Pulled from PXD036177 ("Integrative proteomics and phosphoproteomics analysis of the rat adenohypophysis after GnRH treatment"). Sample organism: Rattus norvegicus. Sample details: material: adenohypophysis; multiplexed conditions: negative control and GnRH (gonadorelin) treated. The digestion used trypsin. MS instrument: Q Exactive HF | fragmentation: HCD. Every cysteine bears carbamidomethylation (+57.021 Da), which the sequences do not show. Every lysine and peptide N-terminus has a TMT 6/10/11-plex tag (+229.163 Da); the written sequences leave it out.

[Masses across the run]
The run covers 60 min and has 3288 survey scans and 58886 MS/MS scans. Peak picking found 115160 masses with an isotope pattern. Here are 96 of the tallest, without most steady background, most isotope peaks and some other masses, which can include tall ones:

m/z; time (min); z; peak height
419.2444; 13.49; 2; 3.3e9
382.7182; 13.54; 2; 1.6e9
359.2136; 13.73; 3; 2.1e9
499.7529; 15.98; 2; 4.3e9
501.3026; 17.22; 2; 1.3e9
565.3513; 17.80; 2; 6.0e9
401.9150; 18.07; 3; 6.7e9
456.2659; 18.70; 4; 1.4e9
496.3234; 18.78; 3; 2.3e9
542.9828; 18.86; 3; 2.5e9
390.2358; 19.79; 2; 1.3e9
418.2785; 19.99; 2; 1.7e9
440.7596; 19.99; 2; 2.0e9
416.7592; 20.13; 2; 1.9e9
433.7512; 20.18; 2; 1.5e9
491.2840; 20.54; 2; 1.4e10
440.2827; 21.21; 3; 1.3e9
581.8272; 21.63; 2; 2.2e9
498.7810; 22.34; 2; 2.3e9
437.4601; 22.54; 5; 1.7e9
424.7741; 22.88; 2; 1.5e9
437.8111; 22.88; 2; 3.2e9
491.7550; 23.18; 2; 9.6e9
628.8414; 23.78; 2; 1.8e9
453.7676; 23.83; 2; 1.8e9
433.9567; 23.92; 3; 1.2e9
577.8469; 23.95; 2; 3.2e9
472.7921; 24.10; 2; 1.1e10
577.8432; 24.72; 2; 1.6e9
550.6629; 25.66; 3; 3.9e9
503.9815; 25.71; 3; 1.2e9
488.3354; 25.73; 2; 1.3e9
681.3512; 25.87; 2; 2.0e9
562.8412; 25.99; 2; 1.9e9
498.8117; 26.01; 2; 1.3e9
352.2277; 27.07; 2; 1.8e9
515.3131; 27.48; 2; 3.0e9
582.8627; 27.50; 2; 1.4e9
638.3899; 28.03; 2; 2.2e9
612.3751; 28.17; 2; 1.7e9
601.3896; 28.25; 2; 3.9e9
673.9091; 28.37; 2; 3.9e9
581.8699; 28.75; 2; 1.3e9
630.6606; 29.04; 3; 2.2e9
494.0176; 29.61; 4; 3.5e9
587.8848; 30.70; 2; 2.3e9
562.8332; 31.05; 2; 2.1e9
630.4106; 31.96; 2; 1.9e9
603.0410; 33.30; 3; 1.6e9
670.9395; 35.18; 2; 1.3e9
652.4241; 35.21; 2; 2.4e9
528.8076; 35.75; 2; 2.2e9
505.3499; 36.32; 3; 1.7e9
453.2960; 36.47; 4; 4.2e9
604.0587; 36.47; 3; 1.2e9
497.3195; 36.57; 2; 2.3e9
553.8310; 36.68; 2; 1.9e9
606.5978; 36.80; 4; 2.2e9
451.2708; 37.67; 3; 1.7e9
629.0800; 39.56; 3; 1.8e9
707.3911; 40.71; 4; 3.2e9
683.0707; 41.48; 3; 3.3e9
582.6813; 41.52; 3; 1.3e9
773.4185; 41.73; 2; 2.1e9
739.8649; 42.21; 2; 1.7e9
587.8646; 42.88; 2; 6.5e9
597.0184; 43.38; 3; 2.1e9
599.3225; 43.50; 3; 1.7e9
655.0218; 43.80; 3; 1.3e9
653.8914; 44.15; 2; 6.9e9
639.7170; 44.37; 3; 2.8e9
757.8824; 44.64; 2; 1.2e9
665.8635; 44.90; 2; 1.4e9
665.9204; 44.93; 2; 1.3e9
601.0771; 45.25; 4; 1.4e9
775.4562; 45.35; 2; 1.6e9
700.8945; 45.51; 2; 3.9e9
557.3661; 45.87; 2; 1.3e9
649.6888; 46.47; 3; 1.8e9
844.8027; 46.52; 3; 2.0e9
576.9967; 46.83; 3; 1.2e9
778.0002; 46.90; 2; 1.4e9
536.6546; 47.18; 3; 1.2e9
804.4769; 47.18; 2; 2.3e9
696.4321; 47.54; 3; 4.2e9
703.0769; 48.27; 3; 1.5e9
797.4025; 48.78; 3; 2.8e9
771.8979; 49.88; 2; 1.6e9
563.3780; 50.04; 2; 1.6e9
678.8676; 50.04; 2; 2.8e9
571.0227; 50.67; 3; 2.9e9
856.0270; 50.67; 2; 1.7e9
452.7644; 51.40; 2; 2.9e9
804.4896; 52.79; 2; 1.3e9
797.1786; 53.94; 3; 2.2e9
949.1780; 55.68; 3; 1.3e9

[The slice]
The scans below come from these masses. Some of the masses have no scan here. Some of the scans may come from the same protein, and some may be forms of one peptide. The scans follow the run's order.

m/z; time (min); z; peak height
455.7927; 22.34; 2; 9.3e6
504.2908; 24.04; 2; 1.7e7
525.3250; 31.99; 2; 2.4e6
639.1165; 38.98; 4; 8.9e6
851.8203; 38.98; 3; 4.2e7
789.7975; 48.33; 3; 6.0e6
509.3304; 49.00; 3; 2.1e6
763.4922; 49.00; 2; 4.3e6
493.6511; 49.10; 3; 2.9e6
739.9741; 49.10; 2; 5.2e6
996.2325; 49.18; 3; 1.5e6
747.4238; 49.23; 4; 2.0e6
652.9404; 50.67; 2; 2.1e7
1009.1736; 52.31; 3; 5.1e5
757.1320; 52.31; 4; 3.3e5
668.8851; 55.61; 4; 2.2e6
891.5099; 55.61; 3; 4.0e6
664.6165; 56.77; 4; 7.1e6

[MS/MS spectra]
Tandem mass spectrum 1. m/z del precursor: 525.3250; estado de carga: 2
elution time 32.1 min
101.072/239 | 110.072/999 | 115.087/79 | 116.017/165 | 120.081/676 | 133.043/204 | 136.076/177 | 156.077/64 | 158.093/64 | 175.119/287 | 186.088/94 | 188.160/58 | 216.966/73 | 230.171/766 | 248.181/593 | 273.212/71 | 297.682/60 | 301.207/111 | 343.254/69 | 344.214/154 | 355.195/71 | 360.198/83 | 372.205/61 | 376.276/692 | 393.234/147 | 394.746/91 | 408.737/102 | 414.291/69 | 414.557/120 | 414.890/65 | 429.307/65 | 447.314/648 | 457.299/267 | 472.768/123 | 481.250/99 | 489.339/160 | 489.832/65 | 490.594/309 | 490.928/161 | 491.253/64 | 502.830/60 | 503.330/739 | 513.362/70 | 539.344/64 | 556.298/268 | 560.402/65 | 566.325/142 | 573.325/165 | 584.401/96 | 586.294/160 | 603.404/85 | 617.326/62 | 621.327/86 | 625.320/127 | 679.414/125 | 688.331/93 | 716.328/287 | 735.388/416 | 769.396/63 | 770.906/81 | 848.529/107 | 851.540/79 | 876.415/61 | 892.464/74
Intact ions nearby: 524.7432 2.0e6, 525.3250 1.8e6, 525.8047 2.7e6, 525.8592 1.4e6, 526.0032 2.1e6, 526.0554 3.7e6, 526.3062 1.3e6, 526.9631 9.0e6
Matched peaks: nothing assigned
Interpretation: no peptide assigned

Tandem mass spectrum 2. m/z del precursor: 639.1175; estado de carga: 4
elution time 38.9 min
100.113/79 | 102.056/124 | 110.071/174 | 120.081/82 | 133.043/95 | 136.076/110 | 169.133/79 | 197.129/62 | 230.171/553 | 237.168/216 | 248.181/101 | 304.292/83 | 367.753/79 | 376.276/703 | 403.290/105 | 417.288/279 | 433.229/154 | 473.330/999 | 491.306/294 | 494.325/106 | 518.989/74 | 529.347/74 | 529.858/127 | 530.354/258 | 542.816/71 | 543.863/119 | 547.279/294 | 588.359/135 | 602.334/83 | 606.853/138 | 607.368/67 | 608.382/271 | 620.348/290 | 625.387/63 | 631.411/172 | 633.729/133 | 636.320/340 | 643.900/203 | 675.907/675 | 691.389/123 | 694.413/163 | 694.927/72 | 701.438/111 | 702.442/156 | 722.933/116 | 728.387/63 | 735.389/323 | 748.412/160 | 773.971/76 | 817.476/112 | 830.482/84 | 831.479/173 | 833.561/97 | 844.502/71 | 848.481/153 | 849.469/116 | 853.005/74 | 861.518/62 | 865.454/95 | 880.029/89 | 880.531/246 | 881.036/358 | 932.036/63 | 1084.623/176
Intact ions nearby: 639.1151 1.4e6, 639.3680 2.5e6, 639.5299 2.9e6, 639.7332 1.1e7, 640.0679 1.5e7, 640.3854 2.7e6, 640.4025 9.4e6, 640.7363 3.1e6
Matched peaks:
376.276 y1
491.306 y2
620.348 y3
691.389 y4
748.412 y5
849.469 y6
602.334 y10 2+
588.359 b4
701.438 b5
830.482 b6
675.907 b8 2+
773.971 b10 2+
817.476 b11 2+
853.005 b12 2+
932.036 b14 2+
844.502 b12-NH3 2+
102.056 imm. E
136.076 imm. Y
230.171 tag ion
Interpretation: SLTGIEYKPVSATGAEDK [0.99]
Protein: Bifunctional glutamate/proline--tRNA ligase (Eprs1, A0A8I6GJ92)

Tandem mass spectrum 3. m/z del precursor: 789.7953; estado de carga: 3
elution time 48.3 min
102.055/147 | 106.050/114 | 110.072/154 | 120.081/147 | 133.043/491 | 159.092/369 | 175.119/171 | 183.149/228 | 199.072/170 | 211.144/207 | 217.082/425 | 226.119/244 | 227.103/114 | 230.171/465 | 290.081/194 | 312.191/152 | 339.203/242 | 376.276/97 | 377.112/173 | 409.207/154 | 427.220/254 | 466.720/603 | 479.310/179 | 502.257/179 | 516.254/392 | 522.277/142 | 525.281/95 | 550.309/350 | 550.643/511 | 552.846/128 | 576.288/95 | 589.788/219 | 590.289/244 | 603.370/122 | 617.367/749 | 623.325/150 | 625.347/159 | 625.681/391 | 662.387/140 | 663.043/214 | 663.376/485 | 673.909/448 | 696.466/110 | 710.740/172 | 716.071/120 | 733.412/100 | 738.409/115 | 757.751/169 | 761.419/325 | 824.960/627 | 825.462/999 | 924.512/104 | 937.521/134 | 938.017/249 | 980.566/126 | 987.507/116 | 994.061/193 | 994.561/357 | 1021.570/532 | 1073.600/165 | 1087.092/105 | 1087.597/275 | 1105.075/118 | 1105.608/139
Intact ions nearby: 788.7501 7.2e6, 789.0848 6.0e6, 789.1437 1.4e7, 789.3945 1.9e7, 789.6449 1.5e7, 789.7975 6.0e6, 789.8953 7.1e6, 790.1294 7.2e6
Matched peaks:
175.119 y1
662.387 y6
924.512 y8
1021.570 y9
479.310 b4 2+
552.846 b5 2+
617.367 b6 2+
673.909 b7 2+
102.055 imm. E
120.081 imm. F
230.171 tag ion
Interpretation: KLQEFELPYVSVTSLR [0.90]
Protein: Sorting nexin-17 (Snx17, Q6AYS6)

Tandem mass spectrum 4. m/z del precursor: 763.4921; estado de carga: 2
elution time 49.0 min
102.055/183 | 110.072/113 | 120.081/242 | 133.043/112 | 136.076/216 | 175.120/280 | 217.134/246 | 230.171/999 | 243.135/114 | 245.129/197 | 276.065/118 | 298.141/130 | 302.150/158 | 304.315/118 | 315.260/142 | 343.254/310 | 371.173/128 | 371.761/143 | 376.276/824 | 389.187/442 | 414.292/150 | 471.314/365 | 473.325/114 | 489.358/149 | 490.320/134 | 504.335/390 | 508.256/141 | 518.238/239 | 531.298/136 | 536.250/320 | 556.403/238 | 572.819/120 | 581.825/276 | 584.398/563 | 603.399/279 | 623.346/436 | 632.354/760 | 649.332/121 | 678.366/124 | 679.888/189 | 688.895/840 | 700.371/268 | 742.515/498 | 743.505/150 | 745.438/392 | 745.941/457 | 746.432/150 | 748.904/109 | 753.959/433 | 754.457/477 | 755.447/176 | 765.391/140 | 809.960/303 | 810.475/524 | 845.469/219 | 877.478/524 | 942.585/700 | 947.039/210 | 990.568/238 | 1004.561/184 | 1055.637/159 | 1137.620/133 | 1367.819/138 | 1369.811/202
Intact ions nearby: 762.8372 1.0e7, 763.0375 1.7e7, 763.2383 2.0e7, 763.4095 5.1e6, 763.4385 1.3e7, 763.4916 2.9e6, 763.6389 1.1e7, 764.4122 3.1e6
Matched peaks:
376.276 y1
490.320 y2
603.399 y3
942.585 y6
343.254 b1
414.292 b2
471.314 b3
584.398 b4
315.260 a1
556.403 a4
102.055 imm. E
230.171 tag ion
Interpretation: LAGIPELLNK [0.99]
Protein: Ankyrin repeat domain 13 family, member D (Predicted) (Ankrd13d, A6HYX0)

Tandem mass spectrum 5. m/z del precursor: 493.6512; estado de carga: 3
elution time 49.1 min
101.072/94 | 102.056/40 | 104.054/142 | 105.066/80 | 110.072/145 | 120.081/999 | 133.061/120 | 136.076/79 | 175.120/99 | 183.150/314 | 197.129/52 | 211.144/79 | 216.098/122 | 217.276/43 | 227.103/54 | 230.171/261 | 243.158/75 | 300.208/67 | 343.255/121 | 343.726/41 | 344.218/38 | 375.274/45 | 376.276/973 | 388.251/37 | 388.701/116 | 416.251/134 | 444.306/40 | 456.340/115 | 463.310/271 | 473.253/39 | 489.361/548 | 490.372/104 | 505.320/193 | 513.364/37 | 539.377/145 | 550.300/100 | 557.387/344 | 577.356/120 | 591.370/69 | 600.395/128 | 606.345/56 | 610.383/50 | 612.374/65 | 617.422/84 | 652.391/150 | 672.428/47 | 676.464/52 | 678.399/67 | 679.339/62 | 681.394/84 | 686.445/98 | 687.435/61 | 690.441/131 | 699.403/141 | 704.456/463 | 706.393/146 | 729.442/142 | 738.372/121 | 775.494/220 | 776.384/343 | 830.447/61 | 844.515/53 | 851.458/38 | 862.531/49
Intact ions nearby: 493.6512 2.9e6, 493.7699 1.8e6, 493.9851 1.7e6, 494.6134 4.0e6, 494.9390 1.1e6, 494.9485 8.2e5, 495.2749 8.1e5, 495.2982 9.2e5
Matched peaks:
376.276 y1
489.361 y2
617.422 y3
388.251 y5 2+
343.255 b1
456.340 b2
557.387 b3
704.456 b4
775.494 b5
862.531 b6
600.395 y3-NH3
343.726 y4-H2O 2+
344.218 y4-NH3 2+
539.377 b3-H2O
686.445 b4-H2O
844.515 b6-H2O
676.464 a4
216.098 internal SQ
101.072 imm. Q
120.081 imm. F
230.171 tag ion
Interpretation: LLTFASQLK [0.99]
Protein: Solute carrier family 12 member 4 (Slc12a4, Q63632)
Likely co-fragmented peptide: WPVSMFEK/3 at m/z 494.61, with y2 505.320, b3 612.374, y3 652.391, b4 699.403, b5 830.447

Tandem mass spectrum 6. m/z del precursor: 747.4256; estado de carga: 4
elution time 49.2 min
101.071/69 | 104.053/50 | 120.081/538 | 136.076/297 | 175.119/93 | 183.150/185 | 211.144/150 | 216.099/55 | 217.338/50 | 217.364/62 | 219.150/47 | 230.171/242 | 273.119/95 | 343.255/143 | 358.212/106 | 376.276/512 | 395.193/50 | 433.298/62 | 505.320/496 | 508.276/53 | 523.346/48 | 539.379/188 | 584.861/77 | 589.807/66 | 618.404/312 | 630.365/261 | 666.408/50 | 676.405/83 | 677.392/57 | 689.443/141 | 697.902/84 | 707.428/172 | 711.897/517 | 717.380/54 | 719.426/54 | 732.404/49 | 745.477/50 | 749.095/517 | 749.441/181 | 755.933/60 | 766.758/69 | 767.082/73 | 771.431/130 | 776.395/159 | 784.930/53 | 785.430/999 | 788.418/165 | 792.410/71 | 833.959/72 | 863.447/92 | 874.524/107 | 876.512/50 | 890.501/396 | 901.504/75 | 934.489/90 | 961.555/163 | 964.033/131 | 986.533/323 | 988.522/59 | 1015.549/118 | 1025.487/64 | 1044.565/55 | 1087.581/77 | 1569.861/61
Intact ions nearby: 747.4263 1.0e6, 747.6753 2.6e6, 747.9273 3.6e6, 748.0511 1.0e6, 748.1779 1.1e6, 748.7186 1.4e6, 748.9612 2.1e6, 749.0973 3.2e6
Matched peaks:
376.276 y1
505.320 y2
618.404 y3
689.443 y4
874.524 y6
961.555 y7
630.365 b7 2+
711.897 b8 2+
1569.861 b9
785.430 b9 2+
833.959 b10 2+
890.501 b11 2+
964.033 b12 2+
183.150 internal PI-CO
211.144 internal PI
216.099 internal SQ
273.119 internal SQG
358.212 internal FPI
101.071 imm. Q
120.081 imm. F
136.076 imm. Y
230.171 tag ion
Interpretation: KLGVENCYFPIFVSQGALEK [0.99]
Protein: Bifunctional glutamate/proline--tRNA ligase (Eprs1, A0A8I6GJ92)

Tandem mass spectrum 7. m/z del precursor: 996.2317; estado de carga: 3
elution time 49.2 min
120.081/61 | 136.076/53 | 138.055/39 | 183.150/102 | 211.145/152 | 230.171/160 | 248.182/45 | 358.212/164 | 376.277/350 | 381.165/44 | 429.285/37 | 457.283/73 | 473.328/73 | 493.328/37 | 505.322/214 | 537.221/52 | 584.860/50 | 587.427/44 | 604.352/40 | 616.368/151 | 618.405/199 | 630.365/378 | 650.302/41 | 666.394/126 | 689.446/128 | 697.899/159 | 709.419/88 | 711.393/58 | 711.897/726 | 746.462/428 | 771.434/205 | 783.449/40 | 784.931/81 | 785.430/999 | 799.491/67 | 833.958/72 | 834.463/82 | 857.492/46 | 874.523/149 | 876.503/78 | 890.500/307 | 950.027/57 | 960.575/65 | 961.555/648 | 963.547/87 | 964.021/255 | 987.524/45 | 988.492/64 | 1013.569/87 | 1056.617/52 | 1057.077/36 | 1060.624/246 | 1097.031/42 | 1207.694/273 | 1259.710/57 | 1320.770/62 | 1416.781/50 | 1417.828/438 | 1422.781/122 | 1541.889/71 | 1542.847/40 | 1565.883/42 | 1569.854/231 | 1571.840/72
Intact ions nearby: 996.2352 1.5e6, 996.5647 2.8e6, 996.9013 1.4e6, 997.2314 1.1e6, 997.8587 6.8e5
The same neutral mass as scan 6, at another charge and at about the same time. Recurring here: that scan's b10 2+, b11 2+, y1, y2, y3, y4, y6 and y7.
Matched peaks:
376.277 y1
505.322 y2
618.405 y3
689.446 y4
746.462 y5
874.523 y6
961.555 y7
1060.624 y8
1207.694 y9
604.352 y9 2+
1320.770 y10
1417.828 y11
709.419 y11 2+
587.427 b1
493.328 b5 2+
630.365 b7 2+
1422.781 b8
711.897 b8 2+
1569.854 b9
785.430 b9 2+
833.958 b10 2+
890.500 b11 2+
1013.569 b13 2+
1057.077 b14 2+
857.492 y6-NH3
183.150 internal PI-CO
211.145 internal PI
358.212 internal FPI
457.283 internal PIFV
120.081 imm. F
136.076 imm. Y
230.171 tag ion
834.463 b10 2+ 13C
Interpretation: KLGVENCYFPIFVSQGALEK [0.99]
Protein: Bifunctional glutamate/proline--tRNA ligase (Eprs1, A0A8I6GJ92)

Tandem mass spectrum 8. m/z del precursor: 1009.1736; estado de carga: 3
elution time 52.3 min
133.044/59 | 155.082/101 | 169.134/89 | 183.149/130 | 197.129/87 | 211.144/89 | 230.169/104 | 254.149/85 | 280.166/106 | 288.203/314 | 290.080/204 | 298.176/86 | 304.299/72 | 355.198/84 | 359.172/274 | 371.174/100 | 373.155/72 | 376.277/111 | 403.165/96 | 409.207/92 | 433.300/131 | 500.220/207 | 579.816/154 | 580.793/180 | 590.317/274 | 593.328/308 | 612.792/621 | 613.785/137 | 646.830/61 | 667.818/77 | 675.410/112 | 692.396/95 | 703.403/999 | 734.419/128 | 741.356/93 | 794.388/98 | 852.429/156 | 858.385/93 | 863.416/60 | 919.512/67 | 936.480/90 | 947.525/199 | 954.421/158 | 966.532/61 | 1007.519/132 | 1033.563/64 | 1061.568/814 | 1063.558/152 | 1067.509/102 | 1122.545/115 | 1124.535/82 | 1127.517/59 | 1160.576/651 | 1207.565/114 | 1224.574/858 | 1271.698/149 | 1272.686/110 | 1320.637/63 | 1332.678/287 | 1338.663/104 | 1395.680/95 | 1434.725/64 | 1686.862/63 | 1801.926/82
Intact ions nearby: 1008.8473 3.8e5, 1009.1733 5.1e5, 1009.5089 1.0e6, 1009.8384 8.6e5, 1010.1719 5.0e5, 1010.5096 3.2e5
Matched peaks:
376.277 y1
433.300 y2
593.328 y3
692.396 y4
852.429 y5
1127.517 y8
1224.574 y9
612.792 y9 2+
590.317 b3
703.403 b4
947.525 b6
1061.568 b7
1271.698 b9
1801.926 b13
1160.576 y9-CH4SO
1207.565 y9-NH3
580.793 y9-CH4SO 2+
675.410 a4
155.082 internal PG
183.149 internal IP-CO
211.144 internal IP
290.080 internal CE
359.172 internal PFN
371.174 internal CIP
373.155 internal PGAM[Oxidation]
403.165 internal LCE
500.220 internal PLCE
133.044 imm. C(cam)
230.169 tag ion
Interpretation: SLCIPFNPLCELQPGAM[Oxidation]CVCGK [0.99]
Protein: Bifunctional glutamate/proline--tRNA ligase (Eprs1, A0A8I6GJ92)

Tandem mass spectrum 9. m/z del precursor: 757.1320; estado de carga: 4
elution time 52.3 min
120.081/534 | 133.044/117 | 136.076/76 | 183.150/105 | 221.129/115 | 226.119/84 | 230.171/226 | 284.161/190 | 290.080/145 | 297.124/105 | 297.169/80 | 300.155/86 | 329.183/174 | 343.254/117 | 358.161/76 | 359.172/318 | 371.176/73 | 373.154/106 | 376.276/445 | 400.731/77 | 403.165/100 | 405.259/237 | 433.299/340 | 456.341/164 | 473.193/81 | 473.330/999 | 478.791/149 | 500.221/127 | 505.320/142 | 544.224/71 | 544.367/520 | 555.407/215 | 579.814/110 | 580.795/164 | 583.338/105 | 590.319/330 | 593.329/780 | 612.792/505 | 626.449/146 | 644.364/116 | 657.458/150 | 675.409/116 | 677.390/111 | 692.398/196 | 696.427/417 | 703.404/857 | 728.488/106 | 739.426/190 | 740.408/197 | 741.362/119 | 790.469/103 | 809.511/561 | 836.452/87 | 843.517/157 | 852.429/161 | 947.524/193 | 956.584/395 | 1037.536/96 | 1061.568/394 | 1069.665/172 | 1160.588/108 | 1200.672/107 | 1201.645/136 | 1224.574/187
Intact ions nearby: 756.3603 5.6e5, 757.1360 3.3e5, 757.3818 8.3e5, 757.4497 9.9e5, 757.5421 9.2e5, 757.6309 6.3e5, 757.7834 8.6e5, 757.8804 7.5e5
Same neutral mass as scan 8, in a different charge state and at about the same time. The peaks in common include that scan's b7, y1, y2, y3, y4, y5, y9 and y9 2+.
Matched peaks:
376.276 y1
433.299 y2
593.329 y3
297.169 y3 2+
692.398 y4
852.429 y5
1224.574 y9
612.792 y9 2+
590.319 b3
703.404 b4
947.524 b6
1061.568 b7
580.795 y9-CH4SO 2+
675.409 a4
226.119 internal PGA
359.172 internal PFN
371.176 internal CIP
373.154 internal PGAM[Oxidation]
403.165 internal LCE
500.221 internal PLCE
741.362 internal PLCELQ
120.081 imm. F
133.044 imm. C(cam)
230.171 tag ion
Interpretation: SLCIPFNPLCELQPGAM[Oxidation]CVCGK [0.90]
Protein: Bifunctional glutamate/proline--tRNA ligase (Eprs1, A0A8I6GJ92)
Likely co-fragmented peptide: NAPAIIFIDELDAIAPK/3 at m/z 757.12, with y2 473.330, y3 544.367, b4 583.338, b5 696.427, y5 728.488, b6 809.511, y6 843.517, b7 956.584, b8 1069.665, y9 1200.672

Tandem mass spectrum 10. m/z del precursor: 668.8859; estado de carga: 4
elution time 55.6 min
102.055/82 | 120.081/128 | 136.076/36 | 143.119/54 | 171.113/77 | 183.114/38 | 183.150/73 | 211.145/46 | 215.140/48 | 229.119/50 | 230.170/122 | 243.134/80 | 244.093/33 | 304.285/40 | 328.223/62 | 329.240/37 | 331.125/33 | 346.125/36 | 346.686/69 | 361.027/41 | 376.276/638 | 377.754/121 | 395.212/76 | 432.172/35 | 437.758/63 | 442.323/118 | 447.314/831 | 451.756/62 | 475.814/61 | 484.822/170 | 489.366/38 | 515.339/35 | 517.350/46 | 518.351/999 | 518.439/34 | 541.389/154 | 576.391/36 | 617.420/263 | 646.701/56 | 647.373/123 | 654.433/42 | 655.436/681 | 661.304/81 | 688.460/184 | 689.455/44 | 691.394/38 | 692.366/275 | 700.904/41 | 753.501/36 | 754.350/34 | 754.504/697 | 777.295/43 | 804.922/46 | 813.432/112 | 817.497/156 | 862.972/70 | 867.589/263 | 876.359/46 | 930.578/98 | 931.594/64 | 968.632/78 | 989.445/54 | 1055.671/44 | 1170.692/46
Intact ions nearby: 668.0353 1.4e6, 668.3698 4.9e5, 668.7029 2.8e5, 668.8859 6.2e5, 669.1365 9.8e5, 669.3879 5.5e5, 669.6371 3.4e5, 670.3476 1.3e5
Matched peaks:
376.276 y1
447.314 y2
518.351 y3
617.420 y4
688.460 y5
817.497 y6
930.578 y7
329.240 b1
442.323 b2
541.389 b3
655.436 b4
754.504 b5
867.589 b6
968.632 b7
1055.671 b8
1170.692 b9
143.119 internal AV-CO
171.113 internal AV
215.140 internal LT
243.134 internal LE
244.093 internal DQ
331.125 internal SDQ
346.125 internal TED
432.172 internal TSDQ
102.055 imm. E
230.170 tag ion
Interpretation: VLVNVLTSDQTEDVLEAVAAK [0.99]
Protein: Sorting nexin-17 (Snx17, Q6AYS6)

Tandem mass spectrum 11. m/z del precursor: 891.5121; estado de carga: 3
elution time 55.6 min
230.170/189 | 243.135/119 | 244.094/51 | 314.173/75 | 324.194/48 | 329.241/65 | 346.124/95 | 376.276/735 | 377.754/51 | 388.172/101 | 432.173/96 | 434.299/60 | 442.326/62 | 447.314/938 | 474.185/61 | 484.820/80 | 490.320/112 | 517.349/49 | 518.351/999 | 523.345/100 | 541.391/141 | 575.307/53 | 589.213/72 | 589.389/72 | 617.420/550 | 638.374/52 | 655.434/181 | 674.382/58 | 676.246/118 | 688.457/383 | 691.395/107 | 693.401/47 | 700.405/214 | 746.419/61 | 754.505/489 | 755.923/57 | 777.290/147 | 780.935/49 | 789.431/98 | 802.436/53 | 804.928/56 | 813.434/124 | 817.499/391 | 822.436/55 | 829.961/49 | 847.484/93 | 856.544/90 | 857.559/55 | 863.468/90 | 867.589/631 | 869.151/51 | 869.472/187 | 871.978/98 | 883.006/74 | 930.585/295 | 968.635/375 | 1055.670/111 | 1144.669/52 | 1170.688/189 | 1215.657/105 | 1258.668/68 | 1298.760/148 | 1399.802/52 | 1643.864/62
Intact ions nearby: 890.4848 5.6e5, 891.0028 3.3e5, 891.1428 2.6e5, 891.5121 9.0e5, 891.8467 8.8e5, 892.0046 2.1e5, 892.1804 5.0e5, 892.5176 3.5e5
Same neutral mass as scan 10, in a different charge state and at about the same time. Recurring here: scan 10's b9, y1, y2, y3, y4, y5, y6 and y7.
Matched peaks:
376.276 y1
447.314 y2
518.351 y3
617.420 y4
688.457 y5
817.499 y6
930.585 y7
1144.669 y9
329.241 b1
442.326 b2
541.391 b3
655.434 b4
754.505 b5
867.589 b6
968.635 b7
1055.670 b8
1170.688 b9
1298.760 b10
1399.802 b11
1643.864 b13
243.135 internal LE
244.094 internal DQ
314.173 internal LEA
346.124 internal TED
432.173 internal TSDQ
474.185 internal DQTE
230.170 tag ion
Interpretation: VLVNVLTSDQTEDVLEAVAAK [0.99]
Protein: Sorting nexin-17 (Snx17, Q6AYS6)

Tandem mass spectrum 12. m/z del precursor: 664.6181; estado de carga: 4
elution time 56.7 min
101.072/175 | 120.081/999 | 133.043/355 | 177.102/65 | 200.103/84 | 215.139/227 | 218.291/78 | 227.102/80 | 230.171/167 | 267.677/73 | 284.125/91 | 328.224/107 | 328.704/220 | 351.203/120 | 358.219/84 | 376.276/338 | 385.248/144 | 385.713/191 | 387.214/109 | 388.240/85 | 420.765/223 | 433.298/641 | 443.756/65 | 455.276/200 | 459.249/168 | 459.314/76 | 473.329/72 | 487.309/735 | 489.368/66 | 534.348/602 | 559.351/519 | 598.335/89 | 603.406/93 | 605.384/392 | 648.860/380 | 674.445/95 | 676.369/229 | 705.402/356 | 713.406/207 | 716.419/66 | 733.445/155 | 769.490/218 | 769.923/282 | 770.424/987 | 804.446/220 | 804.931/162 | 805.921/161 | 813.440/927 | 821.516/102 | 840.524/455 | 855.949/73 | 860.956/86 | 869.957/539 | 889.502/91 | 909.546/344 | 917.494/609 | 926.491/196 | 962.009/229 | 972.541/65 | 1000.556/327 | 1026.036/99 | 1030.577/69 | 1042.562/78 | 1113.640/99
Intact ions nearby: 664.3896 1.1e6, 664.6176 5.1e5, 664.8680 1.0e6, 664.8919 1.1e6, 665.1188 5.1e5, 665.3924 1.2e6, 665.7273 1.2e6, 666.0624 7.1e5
Matched peaks: nothing assigned
Interpretation: no confident match

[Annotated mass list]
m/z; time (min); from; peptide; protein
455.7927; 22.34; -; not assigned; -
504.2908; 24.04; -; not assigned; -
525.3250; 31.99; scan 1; not assigned; -
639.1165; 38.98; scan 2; SLTGIEYKPVSATGAEDK; Eprs1
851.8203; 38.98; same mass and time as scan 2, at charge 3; SLTGIEYKPVSATGAEDK; Eprs1
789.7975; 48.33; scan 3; KLQEFELPYVSVTSLR; Snx17
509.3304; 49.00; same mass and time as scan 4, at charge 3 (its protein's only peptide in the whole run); LAGIPELLNK; Ankrd13d (rests on one peptide)
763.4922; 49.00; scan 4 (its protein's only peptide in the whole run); LAGIPELLNK; Ankrd13d (rests on one peptide)
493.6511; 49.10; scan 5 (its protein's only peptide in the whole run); LLTFASQLK; Slc12a4 (rests on one peptide)
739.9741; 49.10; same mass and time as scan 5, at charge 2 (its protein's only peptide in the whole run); LLTFASQLK; Slc12a4 (rests on one peptide)
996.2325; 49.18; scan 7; KLGVENCYFPIFVSQGALEK; Eprs1
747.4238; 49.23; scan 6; KLGVENCYFPIFVSQGALEK; Eprs1
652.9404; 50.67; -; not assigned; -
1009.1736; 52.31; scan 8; SLCIPFNPLCELQPGAM[Oxidation]CVCGK; Eprs1
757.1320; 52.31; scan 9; SLCIPFNPLCELQPGAM[Oxidation]CVCGK; Eprs1
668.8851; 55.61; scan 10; VLVNVLTSDQTEDVLEAVAAK; Snx17
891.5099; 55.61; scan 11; VLVNVLTSDQTEDVLEAVAAK; Snx17
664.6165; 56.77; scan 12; not assigned; -

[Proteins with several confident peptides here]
- Scans 2, 6, 7, 8 and 9: 3 peptides of Bifunctional glutamate/proline--tRNA ligase (Eprs1, A0A8I6GJ92). These scans cover residues 951-968, 1077-1096 and 1485-1506 of its 1519 residues.
- Scans 3, 10 and 11: 2 peptides of Sorting nexin-17 (Snx17, Q6AYS6). These scans cover residues 129-149 and 178-193 of its 470 residues.